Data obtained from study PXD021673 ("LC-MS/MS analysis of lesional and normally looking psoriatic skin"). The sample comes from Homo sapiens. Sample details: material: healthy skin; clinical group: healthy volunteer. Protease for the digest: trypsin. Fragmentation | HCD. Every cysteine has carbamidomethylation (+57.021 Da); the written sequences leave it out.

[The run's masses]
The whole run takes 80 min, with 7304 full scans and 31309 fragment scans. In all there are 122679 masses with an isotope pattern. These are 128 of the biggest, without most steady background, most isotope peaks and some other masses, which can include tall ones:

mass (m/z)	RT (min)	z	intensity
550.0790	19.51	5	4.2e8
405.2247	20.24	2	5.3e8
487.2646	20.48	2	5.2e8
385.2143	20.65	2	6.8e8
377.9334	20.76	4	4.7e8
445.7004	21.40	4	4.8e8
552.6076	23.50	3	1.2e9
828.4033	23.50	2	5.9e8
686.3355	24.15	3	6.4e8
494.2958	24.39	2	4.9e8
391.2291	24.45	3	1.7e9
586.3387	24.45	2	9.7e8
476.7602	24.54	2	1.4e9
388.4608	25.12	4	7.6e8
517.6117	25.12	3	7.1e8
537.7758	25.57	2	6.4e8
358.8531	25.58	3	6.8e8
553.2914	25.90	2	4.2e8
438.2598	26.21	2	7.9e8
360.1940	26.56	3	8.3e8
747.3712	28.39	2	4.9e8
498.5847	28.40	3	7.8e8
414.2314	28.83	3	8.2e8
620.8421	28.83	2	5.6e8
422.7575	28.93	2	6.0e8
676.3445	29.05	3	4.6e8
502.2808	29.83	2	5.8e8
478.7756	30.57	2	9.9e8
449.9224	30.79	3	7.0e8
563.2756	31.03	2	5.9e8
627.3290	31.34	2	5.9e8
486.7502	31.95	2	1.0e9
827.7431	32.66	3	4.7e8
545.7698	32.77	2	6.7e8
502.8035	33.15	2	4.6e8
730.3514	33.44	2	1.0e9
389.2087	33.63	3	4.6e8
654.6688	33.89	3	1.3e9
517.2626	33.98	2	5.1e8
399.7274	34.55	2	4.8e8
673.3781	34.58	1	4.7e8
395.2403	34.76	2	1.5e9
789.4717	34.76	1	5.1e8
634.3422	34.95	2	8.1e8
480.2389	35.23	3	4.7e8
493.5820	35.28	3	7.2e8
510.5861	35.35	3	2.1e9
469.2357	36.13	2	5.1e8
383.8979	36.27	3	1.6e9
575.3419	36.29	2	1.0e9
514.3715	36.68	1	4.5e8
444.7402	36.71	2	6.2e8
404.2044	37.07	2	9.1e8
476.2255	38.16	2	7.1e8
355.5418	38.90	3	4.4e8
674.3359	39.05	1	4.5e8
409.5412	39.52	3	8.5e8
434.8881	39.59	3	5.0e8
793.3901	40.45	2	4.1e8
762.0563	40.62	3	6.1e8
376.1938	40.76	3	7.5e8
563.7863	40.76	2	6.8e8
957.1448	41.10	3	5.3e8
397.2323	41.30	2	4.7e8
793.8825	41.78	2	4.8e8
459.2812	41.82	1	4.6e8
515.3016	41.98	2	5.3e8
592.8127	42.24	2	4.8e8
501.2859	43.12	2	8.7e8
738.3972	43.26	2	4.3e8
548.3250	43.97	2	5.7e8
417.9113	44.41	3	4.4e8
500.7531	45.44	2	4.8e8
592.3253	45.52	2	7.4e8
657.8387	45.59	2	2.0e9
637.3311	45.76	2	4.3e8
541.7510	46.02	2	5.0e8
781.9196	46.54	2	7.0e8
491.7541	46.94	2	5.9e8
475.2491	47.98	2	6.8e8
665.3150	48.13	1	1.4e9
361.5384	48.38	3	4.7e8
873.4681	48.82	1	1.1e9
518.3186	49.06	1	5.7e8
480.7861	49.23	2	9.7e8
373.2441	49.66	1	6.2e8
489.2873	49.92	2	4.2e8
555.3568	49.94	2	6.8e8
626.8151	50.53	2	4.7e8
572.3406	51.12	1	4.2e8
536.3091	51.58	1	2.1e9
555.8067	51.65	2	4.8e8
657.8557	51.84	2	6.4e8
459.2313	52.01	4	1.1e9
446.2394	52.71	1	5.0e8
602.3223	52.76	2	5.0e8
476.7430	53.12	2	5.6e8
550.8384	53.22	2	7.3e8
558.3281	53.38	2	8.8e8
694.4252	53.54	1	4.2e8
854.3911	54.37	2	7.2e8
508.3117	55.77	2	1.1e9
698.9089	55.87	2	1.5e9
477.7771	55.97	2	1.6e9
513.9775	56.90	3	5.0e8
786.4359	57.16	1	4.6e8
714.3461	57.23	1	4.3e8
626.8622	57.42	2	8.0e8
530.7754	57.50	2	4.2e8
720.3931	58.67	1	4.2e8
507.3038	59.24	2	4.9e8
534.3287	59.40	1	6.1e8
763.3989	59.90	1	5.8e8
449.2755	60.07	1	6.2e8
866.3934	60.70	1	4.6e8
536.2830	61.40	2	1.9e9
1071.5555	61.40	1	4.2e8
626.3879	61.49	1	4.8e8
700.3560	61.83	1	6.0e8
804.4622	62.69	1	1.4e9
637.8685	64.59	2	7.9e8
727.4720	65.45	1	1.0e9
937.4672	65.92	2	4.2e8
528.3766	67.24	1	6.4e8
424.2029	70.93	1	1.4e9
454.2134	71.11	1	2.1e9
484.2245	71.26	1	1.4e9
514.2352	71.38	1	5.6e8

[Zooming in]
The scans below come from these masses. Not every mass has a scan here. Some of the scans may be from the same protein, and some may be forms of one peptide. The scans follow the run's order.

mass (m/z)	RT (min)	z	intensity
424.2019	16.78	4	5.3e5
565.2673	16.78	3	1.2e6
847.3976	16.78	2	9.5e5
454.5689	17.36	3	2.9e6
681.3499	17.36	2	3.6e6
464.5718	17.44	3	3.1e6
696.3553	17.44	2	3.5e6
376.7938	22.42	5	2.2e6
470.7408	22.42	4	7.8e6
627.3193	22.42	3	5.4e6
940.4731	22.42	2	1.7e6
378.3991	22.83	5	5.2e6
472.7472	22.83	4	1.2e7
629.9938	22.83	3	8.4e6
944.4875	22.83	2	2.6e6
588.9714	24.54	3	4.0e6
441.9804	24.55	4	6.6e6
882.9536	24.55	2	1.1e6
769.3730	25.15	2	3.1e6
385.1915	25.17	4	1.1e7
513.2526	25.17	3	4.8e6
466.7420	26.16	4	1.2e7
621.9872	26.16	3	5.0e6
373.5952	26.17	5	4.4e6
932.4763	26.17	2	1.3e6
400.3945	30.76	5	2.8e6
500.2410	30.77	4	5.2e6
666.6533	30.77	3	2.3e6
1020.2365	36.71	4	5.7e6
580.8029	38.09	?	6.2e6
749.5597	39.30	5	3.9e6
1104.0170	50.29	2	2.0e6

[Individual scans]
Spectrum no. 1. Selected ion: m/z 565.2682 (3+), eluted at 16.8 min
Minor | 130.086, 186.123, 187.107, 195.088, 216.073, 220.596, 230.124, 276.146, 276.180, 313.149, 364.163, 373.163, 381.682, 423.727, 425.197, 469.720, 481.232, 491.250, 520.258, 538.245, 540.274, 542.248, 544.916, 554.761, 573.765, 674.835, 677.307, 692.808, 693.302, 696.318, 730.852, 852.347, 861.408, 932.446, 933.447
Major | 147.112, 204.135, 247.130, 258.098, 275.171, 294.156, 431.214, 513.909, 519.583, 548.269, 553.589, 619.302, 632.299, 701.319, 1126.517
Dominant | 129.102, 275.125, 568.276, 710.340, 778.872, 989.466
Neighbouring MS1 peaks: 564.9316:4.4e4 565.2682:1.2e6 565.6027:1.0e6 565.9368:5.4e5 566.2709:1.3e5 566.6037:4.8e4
Peptide: HHGVHHGANQAGSEAGK - secure
Identified fragments: 129.102: y1-18, 130.086: y1-17, 147.112: y1, 186.123: y2-18, 187.107: y2-17, 195.088: int(HG), 204.135: y2, 247.130: a2, 275.125: b2, 275.171: y3, 294.156: int(HGV), 381.682: b7^2, 431.214: b4, 491.250: y5, 519.583: y16^3, 538.245: b10^2, 548.269: y6, 554.761: y12-18^2, 568.276: b5, 573.765: b11^2, 619.302: y7, 632.299: y13^2, 701.319: b14-18^2, 710.340: y15^2, 778.872: y16^2, 861.408: y9, 932.446: y10, 933.447: y10 iso1, 989.466: y11, 1126.517: y12

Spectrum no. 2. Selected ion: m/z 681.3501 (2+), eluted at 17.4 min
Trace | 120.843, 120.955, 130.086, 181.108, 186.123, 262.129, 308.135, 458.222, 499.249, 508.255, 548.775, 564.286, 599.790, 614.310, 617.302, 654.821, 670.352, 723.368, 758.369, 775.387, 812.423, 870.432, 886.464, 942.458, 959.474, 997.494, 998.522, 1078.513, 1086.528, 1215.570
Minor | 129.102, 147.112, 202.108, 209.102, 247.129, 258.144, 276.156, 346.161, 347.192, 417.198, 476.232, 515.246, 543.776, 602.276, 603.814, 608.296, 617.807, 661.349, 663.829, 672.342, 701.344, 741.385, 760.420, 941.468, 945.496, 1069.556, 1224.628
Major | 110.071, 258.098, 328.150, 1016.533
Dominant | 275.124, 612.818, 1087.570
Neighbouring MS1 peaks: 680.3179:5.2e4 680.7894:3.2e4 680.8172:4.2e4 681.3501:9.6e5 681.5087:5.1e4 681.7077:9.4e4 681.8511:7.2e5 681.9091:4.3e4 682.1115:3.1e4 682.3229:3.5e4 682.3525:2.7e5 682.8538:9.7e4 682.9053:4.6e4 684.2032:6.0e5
Peptide: HHAAGQVGKEAEK - secure
Identified fragments: 110.071: imm H, 129.102: y1-18, 130.086: y1-17, 147.112: y1, 181.108: int(HA-28), 186.123: int(GK), 209.102: int(HA), 247.129: a2, 258.144: y2-18, 275.124: b2, 276.156: y2, 328.150: b3-18, 346.161: b3, 347.192: y3, 417.198: b4, 458.222: y4-18, 476.232: y4, 499.249: b10-18^2, 508.255: b10^2, 543.776: b11^2, 599.790: b12-17^2, 602.276: b6, 603.814: y12-18^2, 608.296: b12^2, 612.818: y12^2, 661.349: y6, 672.342: prec-18^2, 701.344: b7, 758.369: b8, 760.420: y7, 886.464: b9, 945.496: y9, 997.494: b10-18, 998.522: y10-18, 1016.533: y10, 1069.556: y11-18, 1086.528: b11, 1087.570: y11, 1215.570: b12, 1224.628: y12

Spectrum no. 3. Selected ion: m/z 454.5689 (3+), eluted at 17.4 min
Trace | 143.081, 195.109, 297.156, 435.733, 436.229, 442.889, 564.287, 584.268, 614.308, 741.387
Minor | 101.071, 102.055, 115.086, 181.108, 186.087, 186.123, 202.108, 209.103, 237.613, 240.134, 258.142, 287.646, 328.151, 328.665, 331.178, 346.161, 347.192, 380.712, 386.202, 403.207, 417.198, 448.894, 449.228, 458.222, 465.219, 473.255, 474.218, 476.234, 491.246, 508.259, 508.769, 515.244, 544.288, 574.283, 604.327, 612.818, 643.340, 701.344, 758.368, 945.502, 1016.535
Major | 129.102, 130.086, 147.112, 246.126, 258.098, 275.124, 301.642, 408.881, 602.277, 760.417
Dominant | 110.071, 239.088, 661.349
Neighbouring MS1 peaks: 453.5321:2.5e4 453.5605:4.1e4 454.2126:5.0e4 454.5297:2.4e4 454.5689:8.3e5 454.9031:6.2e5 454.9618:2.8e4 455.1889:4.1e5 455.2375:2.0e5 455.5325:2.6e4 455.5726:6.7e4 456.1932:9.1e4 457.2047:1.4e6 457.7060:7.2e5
Same neutral mass as scan 2, at another charge and at about the same time. The peaks in common include that scan's y1, y3, y4, y6, y7, y9, y10 and y12^2.
Peptide: HHAAGQVGKEAEK - secure
Identified fragments: 101.071: imm Q, 102.055: imm E, 110.071: imm H, 115.086: int(AA-28), 129.102: y1-18, 130.086: y1-17, 143.081: int(AA), 147.112: y1, 186.087: int(GQ), 186.123: int(GK), 209.103: b4^2, 237.613: b5^2, 258.142: y2-18, 275.124: b2, 301.642: b6^2, 328.151: b3-18, 331.178: y6^2, 346.161: b3, 347.192: y3, 380.712: y7^2, 386.202: int(GKEA), 408.881: y12^3, 417.198: b4, 435.733: y8-18^2, 436.229: y8-17^2, 448.894: prec-17^3, 449.228: prec-17^3 iso1, 458.222: y4-18, 473.255: y9^2, 474.218: b5, 476.234: y4, 508.259: b10^2, 508.769: y10^2, 544.288: y11^2, 574.283: a6, 584.268: b6-18, 602.277: b6, 604.327: y5, 612.818: y12^2, 643.340: y6-18, 661.349: y6, 701.344: b7, 758.368: b8, 760.417: y7, 945.502: y9, 1016.535: y10

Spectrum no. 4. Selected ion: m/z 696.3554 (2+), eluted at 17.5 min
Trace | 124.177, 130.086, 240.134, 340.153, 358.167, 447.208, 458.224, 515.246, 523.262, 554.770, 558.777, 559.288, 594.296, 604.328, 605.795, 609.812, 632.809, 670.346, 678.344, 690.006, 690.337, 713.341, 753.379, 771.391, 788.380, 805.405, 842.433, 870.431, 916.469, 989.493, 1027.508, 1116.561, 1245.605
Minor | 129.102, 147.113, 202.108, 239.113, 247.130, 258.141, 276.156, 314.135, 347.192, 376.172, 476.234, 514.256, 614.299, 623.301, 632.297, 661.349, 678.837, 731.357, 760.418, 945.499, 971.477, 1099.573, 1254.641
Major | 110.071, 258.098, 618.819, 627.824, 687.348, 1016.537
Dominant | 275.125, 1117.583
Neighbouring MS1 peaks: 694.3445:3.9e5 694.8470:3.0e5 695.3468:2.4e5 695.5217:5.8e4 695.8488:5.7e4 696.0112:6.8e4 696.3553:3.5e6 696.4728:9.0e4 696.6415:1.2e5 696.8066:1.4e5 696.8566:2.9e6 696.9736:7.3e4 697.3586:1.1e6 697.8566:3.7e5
Peptide: HHTAGQVGKEAEK - secure
Identified fragments: 110.071: imm H, 129.102: y1-18, 130.086: y1-17, 147.113: y1, 239.113: int(HT), 247.130: a2, 258.141: y2-18, 275.125: b2, 276.156: y2, 347.192: y3, 376.172: b3, 447.208: b4, 458.224: y4-18, 476.234: y4, 514.256: b10-18^2, 523.262: b10^2, 558.777: b11^2, 604.328: y5, 614.299: b12-18^2, 618.819: y12-18^2, 623.301: b12^2, 627.824: y12^2, 661.349: y6, 687.348: prec-18^2, 713.341: b7-18, 731.357: b7, 760.418: y7, 788.380: b8, 916.469: b9, 945.499: y9, 1016.537: y10, 1027.508: b10-18, 1099.573: y11-18, 1116.561: b11, 1117.583: y11, 1245.605: b12, 1254.641: y12

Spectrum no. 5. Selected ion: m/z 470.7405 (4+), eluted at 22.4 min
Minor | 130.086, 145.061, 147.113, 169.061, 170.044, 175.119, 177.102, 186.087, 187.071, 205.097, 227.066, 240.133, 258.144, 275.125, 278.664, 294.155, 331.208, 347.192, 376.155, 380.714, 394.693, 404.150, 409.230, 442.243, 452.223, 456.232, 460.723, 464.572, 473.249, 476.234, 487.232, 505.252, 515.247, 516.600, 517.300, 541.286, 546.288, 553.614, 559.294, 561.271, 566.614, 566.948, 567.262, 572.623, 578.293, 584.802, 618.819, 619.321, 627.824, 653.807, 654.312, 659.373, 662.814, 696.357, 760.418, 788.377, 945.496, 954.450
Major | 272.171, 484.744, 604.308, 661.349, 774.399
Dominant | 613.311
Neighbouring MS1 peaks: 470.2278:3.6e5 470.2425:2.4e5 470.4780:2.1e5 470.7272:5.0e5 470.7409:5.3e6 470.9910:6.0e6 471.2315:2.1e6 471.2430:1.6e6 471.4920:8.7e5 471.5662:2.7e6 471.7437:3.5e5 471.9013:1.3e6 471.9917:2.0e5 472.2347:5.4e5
Against scan 4, this peptide measures about 488.24 Da heavier. The peaks in common include that scan's y1, y3, y4, y6, y7, y9 and y12^2.
Peptide: FGQGVHHTAGQVGKEAEK - secure
Identified fragments: 130.086: y1-17, 147.113: y1, 177.102: a2, 205.097: b2, 258.144: y2-18, 294.155: y5-17^2, 347.192: y3, 380.714: y7^2, 464.572: y13^3, 473.249: y9^2, 476.234: y4, 516.600: y15^3, 559.294: y11^2, 578.293: y17^3, 618.819: y12-18^2, 619.321: y12-18^2 iso1, 627.824: y12^2, 661.349: y6, 696.357: y13^2, 760.418: y7, 774.399: y15^2, 945.496: y9

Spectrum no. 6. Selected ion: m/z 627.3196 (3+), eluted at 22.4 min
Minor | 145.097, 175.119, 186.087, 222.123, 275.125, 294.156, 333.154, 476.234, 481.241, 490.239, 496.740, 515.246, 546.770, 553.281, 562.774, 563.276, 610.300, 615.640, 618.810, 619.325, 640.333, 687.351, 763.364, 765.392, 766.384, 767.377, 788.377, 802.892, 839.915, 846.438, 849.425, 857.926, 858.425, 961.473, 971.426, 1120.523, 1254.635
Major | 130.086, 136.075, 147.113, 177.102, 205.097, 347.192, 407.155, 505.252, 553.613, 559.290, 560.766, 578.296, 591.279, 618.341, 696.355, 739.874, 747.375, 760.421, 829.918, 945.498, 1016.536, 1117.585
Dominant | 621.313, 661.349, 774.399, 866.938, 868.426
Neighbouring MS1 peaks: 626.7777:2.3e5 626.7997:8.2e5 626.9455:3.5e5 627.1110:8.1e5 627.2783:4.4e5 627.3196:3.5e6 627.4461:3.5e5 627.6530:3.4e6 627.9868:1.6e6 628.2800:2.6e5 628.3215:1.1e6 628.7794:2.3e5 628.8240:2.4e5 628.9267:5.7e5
Same neutral mass as scan 5, at another charge and at about the same time. Shared peaks include that scan's y4, y6, y7, y9, y11^2, y13^2, y15^2 and y17^3.
Peptide: FGQGVHHTAGQVGKEAEK - secure
Identified fragments: 130.086: y1-17, 147.113: y1, 177.102: a2, 186.087: int(GQ), 205.097: b2, 275.125: int(HH), 294.156: y5-17^2, 333.154: b3, 347.192: y3, 476.234: y4, 496.740: b10^2, 559.290: y11^2, 560.766: b11^2, 578.296: y17^3, 610.300: b12^2, 621.313: prec-18^3, 661.349: y6, 687.351: y13-18^2, 696.355: y13^2, 760.421: y7, 763.364: b7, 765.392: y15-18^2, 767.377: b15^2, 774.399: y15^2, 802.892: b16^2, 829.918: y16-17^2, 857.926: y17-18^2, 858.425: y17-18^2 iso1, 866.938: y17^2, 945.498: y9, 1016.536: y10, 1117.585: y11, 1120.523: b11, 1254.635: y12

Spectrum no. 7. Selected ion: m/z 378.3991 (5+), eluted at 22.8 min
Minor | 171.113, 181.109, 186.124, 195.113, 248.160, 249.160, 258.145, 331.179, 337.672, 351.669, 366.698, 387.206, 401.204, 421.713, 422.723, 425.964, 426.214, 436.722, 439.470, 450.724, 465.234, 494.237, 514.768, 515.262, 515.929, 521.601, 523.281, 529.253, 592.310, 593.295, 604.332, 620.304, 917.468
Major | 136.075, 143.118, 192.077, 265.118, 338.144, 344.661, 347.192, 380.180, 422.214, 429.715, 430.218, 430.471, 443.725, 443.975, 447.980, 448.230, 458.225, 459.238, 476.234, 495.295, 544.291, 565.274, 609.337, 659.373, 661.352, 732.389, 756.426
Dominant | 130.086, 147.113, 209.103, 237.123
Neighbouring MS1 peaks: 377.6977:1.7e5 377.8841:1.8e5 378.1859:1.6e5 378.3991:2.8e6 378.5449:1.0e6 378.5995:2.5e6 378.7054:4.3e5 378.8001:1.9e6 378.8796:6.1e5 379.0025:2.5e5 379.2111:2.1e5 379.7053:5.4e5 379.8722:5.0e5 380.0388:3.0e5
Peptide: VAHEINHGIGQAGKEAEK - secure
Identified fragments: 130.086: y1-17, 143.118: a2, 147.113: y1, 171.113: b2, 258.145: y2-18, 331.179: y6^2, 338.144: int(AHE), 347.192: y3, 366.698: y7^2, 401.204: b7^2, 422.214: y8-17^2, 429.715: b8^2, 430.218: b8^2 iso1, 450.724: y9-17^2, 458.225: y4-18, 459.238: y9^2, 476.234: y4, 494.237: int(HEIN), 514.768: b10^2, 544.291: y11^2, 604.332: y5, 661.352: y6, 732.389: y7, 917.468: y9

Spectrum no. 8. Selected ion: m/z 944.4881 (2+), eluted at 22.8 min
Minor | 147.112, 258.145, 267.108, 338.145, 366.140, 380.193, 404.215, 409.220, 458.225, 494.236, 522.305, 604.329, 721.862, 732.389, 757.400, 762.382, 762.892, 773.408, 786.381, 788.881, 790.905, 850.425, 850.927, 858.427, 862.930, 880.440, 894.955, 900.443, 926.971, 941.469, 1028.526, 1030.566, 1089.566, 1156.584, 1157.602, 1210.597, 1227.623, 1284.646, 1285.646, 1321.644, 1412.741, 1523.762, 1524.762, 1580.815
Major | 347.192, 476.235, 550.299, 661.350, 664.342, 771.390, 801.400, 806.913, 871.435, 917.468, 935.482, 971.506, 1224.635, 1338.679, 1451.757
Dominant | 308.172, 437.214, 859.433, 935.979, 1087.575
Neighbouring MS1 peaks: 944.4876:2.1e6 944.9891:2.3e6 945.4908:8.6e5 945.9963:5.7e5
The same neutral mass as scan 7, at another charge and at about the same time. The peaks in common include that scan's y1, y3, y4, y5, y6, y7 and y9.
Peptide: VAHEINHGIGQAGKEAEK - secure
Identified fragments: 147.112: y1, 258.145: y2-18, 267.108: int(HE), 308.172: b3, 338.145: int(AHE), 347.192: y3, 380.193: int(HEI), 409.220: a4, 437.214: b4, 458.225: y4-18, 476.235: y4, 494.236: int(HEIN), 522.305: a5, 550.299: b5, 604.329: y5, 661.350: y6, 664.342: b6, 732.389: y7, 771.390: b15^2, 773.408: a7, 790.905: y15^2, 801.400: b7, 806.913: b16^2, 850.425: y16-18^2, 850.927: y16-17^2, 858.427: b8, 859.433: y16^2, 871.435: b17^2, 894.955: y17^2, 900.443: y9-17, 917.468: y9, 935.482: prec-18^2, 935.979: prec-17^2, 971.506: b9, 1028.526: b10, 1087.575: y11, 1156.584: b11, 1210.597: b12-17, 1224.635: y12, 1227.623: b12, 1284.646: b13, 1285.646: b13 iso1, 1321.644: y13-17, 1338.679: y13, 1412.741: b14, 1451.757: y14, 1523.762: b15-18, 1524.762: b15-17, 1580.815: y15

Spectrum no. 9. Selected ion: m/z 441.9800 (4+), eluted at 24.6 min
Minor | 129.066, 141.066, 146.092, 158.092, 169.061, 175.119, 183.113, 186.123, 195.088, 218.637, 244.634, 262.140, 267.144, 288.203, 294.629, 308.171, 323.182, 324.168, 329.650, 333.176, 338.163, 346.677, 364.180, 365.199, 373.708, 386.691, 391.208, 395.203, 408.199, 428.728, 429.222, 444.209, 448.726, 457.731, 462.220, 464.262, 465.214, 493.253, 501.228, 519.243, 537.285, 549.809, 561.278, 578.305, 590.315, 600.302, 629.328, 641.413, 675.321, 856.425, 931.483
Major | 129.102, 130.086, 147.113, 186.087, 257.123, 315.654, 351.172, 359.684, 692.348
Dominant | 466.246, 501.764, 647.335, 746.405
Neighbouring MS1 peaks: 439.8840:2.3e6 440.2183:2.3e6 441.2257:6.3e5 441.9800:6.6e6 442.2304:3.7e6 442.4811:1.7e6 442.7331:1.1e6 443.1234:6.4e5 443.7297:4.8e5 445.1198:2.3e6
Peptide: LGHGVNNAAGQVGKEADK - secure
Identified fragments: 129.066: int(AG), 129.102: y1-18, 130.086: y1-17, 147.113: y1, 158.092: int(NA-28), 186.087: int(NA), 186.123: int(GK), 195.088: int(GH), 257.123: int(NAA), 262.140: y2, 308.171: b3, 324.168: y6^2, 333.176: y3, 338.163: b7-17^2, 346.677: b7^2, 373.708: y7^2, 408.199: int(HGVN), 428.728: y8-18^2, 429.222: y8-17^2, 444.209: y4-18, 457.731: y9-17^2, 462.220: y4, 464.262: b5, 466.246: y9^2, 493.253: y10-17^2, 501.764: y10^2, 537.285: y11^2, 561.278: b6-17, 578.305: b6, 590.315: y5, 629.328: y6-18, 647.335: y6, 675.321: b7-17, 692.348: b7, 746.405: y7, 931.483: y9

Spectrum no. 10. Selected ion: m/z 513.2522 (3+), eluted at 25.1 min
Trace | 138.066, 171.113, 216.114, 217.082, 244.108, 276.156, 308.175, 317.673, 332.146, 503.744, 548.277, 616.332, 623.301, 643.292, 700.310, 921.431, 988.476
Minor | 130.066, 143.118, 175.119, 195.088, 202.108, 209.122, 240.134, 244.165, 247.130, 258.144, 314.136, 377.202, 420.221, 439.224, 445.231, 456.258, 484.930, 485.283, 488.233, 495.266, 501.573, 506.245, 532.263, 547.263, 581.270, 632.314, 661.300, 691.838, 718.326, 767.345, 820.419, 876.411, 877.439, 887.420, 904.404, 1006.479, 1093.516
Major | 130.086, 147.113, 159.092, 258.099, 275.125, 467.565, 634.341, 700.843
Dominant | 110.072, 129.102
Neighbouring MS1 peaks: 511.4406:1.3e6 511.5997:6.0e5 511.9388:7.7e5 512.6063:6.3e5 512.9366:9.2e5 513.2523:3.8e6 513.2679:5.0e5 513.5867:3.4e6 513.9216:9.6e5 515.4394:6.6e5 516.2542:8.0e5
Peptide: HHGLSEGWKETEK - secure
Identified fragments: 110.072: imm H, 129.102: y1-18, 130.066: y2-17^2, 130.086: y1-17, 138.066: b2^2, 143.118: int(GL-28), 147.113: y1, 159.092: imm W, 171.113: int(GL), 195.088: int(HG), 216.114: int(GW-28), 217.082: int(SE), 244.108: int(GW), 247.130: a2, 258.144: y2-18, 275.125: b2, 276.156: y2, 314.136: b3-18, 317.673: y5^2, 332.146: b3, 377.202: y3, 439.224: y7^2, 445.231: b4, 467.565: y12^3, 488.233: y4-18, 503.744: y8^2, 506.245: y4, 532.263: b5, 547.263: y9^2, 581.270: b10^2, 616.332: y5-18, 632.314: y11^2, 634.341: y5, 643.292: b6-18, 661.300: b6, 691.838: y12-18^2, 700.310: b7-18, 700.843: y12^2, 718.326: b7, 820.419: y6, 876.411: a8, 877.439: y7, 904.404: b8, 988.476: y8-18, 1006.479: y8, 1093.516: y9

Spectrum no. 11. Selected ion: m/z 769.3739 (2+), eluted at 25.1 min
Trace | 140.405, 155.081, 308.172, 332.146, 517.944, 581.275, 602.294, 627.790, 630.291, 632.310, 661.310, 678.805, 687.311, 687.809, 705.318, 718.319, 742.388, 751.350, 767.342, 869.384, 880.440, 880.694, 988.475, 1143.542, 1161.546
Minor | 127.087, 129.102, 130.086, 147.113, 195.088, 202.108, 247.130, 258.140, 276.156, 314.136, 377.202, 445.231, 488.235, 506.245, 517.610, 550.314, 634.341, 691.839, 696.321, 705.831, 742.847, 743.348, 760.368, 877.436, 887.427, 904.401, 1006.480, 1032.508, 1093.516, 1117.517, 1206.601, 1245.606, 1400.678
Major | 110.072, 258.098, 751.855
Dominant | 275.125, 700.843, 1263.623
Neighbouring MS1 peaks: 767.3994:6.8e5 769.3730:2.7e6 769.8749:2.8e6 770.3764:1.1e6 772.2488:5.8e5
Same neutral mass as scan 10, in a different charge state and at about the same time. Recurring here: that scan's y3, y4, y5, y7, y8, y9, y11^2 and y12^2.
Peptide: HHGLSEGWKETEK - secure
Identified fragments: 110.072: imm H, 129.102: y1-18, 130.086: y1-17, 147.113: y1, 195.088: int(HG), 247.130: a2, 275.125: b2, 276.156: y2, 308.172: int(HGL), 314.136: b3-18, 332.146: b3, 377.202: y3, 445.231: b4, 488.235: y4-18, 506.245: y4, 581.275: b10^2, 632.310: y11^2, 634.341: y5, 661.310: b6, 687.311: b12-18^2, 687.809: b12-17^2, 691.839: y12-18^2, 696.321: b12^2, 700.843: y12^2, 760.368: prec-18^2, 877.436: y7, 904.401: b8, 988.475: y8-18, 1006.480: y8, 1032.508: b9, 1093.516: y9, 1143.542: b10-18, 1161.546: b10, 1206.601: y10, 1245.606: y11-18, 1263.623: y11, 1400.678: y12

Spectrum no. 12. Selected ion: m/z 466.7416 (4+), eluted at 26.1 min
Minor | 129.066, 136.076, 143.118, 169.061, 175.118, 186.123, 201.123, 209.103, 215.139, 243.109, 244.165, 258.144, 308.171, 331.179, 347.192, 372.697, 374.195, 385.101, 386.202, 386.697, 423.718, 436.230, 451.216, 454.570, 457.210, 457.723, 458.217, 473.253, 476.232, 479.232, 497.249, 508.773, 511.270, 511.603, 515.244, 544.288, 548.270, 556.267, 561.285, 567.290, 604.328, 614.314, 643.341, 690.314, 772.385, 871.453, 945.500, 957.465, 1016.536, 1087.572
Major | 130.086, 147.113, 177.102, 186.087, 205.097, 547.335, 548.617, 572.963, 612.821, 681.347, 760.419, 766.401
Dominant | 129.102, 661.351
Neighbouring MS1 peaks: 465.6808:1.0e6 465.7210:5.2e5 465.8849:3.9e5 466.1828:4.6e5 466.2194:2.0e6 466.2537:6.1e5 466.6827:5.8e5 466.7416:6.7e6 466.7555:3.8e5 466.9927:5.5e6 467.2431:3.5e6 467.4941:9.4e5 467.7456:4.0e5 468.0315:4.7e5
Compared with scan 2, the neutral mass is about 502.25 Da heavier. Shared peaks include scan 2's y3, y4, y6, y7, y9, y10, y11 and y12^2.
Peptide: FGQGIHHAAGQVGKEAEK - secure
Identified fragments: 129.066: int(AG), 129.102: y1-18, 130.086: y1-17, 147.113: y1, 177.102: a2, 186.087: int(GQ), 186.123: int(GK), 205.097: b2, 209.103: int(HA), 243.109: int(GQG), 258.144: y2-18, 308.171: int(GIH), 331.179: y6^2, 347.192: y3, 386.202: int(GKEA), 436.230: y8-17^2, 454.570: y13^3, 473.253: y9^2, 476.232: y4, 508.773: y10^2, 511.270: y15^3, 511.603: y15^3 iso1, 544.288: y11^2, 572.963: y17^3, 604.328: y5, 612.821: y12^2, 643.341: y6-18, 661.351: y6, 681.347: y13^2, 760.419: y7, 766.401: y15^2, 871.453: y8-17, 945.500: y9, 1016.536: y10, 1087.572: y11

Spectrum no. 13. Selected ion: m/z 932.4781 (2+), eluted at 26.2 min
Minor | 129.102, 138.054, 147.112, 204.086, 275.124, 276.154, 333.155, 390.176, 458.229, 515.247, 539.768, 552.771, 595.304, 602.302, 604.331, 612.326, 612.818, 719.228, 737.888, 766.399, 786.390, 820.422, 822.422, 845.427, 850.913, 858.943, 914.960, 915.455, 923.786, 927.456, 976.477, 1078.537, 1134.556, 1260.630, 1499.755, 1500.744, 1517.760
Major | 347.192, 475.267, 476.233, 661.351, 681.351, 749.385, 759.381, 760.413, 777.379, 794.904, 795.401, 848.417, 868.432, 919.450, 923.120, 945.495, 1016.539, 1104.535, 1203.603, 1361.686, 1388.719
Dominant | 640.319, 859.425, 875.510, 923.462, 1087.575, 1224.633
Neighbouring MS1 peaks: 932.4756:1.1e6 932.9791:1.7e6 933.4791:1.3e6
Same neutral mass as scan 12, in a different charge state and at about the same time. The peaks in common include scan 12's y6, y7, y9, y10, y11, y12^2, y13^2 and y15^2.
Peptide: FGQGIHHAAGQVGKEAEK - secure
Identified fragments: 129.102: y1-18, 147.112: y1, 275.124: int(HH), 276.154: y2, 333.155: b3, 347.192: y3, 390.176: b4, 458.229: y4-18, 476.233: y4, 552.771: b11^2, 602.302: b12^2, 604.331: y5, 612.326: a6, 612.818: y12^2, 640.319: b6, 661.351: y6, 681.351: y13^2, 737.888: y14^2, 749.385: a7, 759.381: b15^2, 760.413: y7, 766.399: y15^2, 777.379: b7, 786.390: b16-17^2, 794.904: b16^2, 795.401: b16^2 iso1, 820.422: a8, 848.417: b8, 850.913: b17-17^2, 858.943: y17^2, 859.425: b17^2, 919.450: b9, 923.462: prec-18^2, 945.495: y9, 976.477: b10, 1016.539: y10, 1087.575: y11, 1104.535: b11, 1203.603: b12, 1224.633: y12, 1260.630: b13, 1361.686: y13, 1388.719: b14, 1499.755: b15-18, 1500.744: b15-17, 1517.760: b15

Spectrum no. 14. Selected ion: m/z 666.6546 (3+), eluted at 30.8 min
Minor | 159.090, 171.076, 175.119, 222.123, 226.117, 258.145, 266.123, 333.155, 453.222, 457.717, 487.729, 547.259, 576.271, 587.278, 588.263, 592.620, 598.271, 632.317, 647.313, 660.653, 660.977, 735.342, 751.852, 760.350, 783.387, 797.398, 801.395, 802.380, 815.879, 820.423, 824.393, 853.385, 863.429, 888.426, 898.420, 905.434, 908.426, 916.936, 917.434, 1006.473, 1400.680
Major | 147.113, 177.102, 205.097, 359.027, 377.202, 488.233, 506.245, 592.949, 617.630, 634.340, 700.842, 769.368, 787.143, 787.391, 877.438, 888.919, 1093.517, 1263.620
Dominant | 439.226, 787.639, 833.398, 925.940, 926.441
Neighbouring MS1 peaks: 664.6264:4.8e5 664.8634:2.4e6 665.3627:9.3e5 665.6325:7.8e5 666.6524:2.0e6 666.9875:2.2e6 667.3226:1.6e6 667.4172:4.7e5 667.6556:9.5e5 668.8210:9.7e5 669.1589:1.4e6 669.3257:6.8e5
Against scan 10, this peptide measures about 460.21 Da heavier. Recurring here: that scan's y6, y7, y7^2, y8, y9, y9^2, y11^2 and y12^2. Shifted by that mass: that scan's b4 to 905.434 (b9 here).
Peptide: FGQGAHHGLSEGWKETEK - secure
Identified fragments: 147.113: y1, 159.090: imm W, 177.102: a2, 205.097: b2, 258.145: y2-18, 266.123: int(GAH), 333.155: b3, 377.202: y3, 439.226: y7^2, 453.222: b9^2, 487.729: b10-18^2, 488.233: y4-18, 506.245: y4, 547.259: y9^2, 598.271: b6, 617.630: y17^3, 632.317: y11^2, 634.340: y5, 660.653: prec-18^3, 660.977: prec-17^3, 700.842: y12^2, 769.368: y13^2, 802.380: b15-18^2, 820.423: y6, 824.393: y15-18^2, 833.398: y15^2, 853.385: b16-17^2, 877.438: y7, 888.919: y16-17^2, 905.434: b9, 916.936: y17-18^2, 917.434: y17-18^2 iso1, 925.940: y17^2, 926.441: y17^2 iso1, 1006.473: y8, 1093.517: y9, 1263.620: y11, 1400.680: y12

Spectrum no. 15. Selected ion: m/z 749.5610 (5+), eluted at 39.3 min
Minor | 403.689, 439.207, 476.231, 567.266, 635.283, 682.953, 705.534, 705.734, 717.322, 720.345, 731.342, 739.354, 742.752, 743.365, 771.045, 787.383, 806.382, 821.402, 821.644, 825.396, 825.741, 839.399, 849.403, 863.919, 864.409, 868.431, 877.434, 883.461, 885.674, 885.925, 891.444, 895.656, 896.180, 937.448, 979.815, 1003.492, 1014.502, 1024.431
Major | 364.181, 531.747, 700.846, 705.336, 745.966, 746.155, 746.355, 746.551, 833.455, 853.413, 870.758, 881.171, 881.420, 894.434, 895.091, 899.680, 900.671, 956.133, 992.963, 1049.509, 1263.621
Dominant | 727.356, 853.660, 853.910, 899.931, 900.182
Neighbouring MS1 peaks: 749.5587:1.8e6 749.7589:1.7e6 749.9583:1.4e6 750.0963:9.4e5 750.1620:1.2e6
Peptide: FGQGAHHAAGQAGNEAGRFGQGVHHGLSEGWKETEK as its M+1 isotope - probable
Identified fragments: 403.689: b8^2, 439.207: b9^2, 531.747: b11^2, 567.266: b12^2, 700.846: y12^2, 717.322: b15^2, 745.966: prec-17^5, 806.382: b8, 870.758: y24^3, 877.434: y7, 894.434: y25^3, 956.133: y27^3, 979.815: y28^3, 1003.492: y29^3, 1263.621: y11

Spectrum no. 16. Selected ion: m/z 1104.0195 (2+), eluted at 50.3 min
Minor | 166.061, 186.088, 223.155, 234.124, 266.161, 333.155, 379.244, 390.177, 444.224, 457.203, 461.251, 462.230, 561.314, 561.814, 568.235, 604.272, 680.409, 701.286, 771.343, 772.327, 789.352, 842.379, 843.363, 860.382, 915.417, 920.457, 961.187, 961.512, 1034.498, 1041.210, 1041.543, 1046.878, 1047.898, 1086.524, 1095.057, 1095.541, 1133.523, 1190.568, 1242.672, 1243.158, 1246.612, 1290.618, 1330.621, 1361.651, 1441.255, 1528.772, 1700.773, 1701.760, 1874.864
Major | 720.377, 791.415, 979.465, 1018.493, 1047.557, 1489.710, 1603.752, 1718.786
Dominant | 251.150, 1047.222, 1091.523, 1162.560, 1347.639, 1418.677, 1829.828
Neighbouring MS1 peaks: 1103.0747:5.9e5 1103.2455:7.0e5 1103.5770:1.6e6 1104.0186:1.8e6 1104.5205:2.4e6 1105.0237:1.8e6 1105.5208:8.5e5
Peptide: FGQGVDNAAGQAGNEAGRFGQGV - secure
Identified fragments: 186.088: int(GQ), 333.155: b3, 390.177: b4, 604.272: b6, 701.286: b7-17, 720.377: y7, 771.343: b8-18, 772.327: b8-17, 789.352: b8, 791.415: y8, 842.379: b9-18, 843.363: b9-17, 860.382: b9, 915.417: b19-18^2, 920.457: y9, 1034.498: y10, 1091.523: y11, 1162.560: y12, 1290.618: y13, 1330.621: y14-17, 1347.639: y14, 1418.677: y15, 1489.710: y16, 1603.752: y17, 1700.773: b18, 1701.760: y18-17, 1718.786: y18, 1829.828: b19-18, 1874.864: y20

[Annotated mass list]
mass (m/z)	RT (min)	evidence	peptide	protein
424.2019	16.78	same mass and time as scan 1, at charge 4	HHGVHHGANQAGSEAGK	SBSN
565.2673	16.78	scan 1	HHGVHHGANQAGSEAGK	SBSN
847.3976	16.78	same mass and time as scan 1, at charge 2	HHGVHHGANQAGSEAGK	SBSN
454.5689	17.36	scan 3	HHAAGQVGKEAEK	SBSN
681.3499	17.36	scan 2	HHAAGQVGKEAEK	SBSN
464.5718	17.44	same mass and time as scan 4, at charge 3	HHTAGQVGKEAEK	SBSN
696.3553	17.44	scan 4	HHTAGQVGKEAEK	SBSN
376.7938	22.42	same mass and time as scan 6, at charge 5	FGQGVHHTAGQVGKEAEK	SBSN
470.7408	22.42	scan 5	FGQGVHHTAGQVGKEAEK	SBSN
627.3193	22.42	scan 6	FGQGVHHTAGQVGKEAEK	SBSN
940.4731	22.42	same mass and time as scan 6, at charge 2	FGQGVHHTAGQVGKEAEK	SBSN
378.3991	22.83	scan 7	VAHEINHGIGQAGKEAEK	SBSN
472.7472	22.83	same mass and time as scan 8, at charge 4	VAHEINHGIGQAGKEAEK	SBSN
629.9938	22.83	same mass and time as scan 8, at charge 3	VAHEINHGIGQAGKEAEK	SBSN
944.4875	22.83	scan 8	VAHEINHGIGQAGKEAEK	SBSN
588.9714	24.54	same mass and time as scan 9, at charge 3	LGHGVNNAAGQVGKEADK	SBSN
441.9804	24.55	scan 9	LGHGVNNAAGQVGKEADK	SBSN
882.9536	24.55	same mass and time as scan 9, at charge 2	LGHGVNNAAGQVGKEADK	SBSN
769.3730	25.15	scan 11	HHGLSEGWKETEK	SBSN
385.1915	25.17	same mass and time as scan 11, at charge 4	HHGLSEGWKETEK	SBSN
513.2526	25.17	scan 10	HHGLSEGWKETEK	SBSN
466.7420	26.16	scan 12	FGQGIHHAAGQVGKEAEK	SBSN
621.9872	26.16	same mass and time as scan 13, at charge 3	FGQGIHHAAGQVGKEAEK	SBSN
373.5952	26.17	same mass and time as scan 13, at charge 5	FGQGIHHAAGQVGKEAEK	SBSN
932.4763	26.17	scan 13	FGQGIHHAAGQVGKEAEK	SBSN
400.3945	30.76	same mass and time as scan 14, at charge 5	FGQGAHHGLSEGWKETEK	SBSN
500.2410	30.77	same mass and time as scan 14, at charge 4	FGQGAHHGLSEGWKETEK	SBSN
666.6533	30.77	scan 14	FGQGAHHGLSEGWKETEK	SBSN
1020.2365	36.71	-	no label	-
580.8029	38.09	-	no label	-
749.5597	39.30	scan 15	FGQGAHHAAGQAGNEAGRFGQGVHHGLSEGWKETEK as its M+1 isotope	SBSN
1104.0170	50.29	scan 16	FGQGVDNAAGQAGNEAGRFGQGV	SBSN

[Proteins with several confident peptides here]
- Scans 1, 2, 3, 4, 5, 6, 7, 8, 9, 10, 11, 12, 13, 14, 15 and 16: 11 peptides of Suprabasin (SBSN, Q6UWP8). These scans cover residues 97-132, 135-174 and 206-295 of its 590 residues.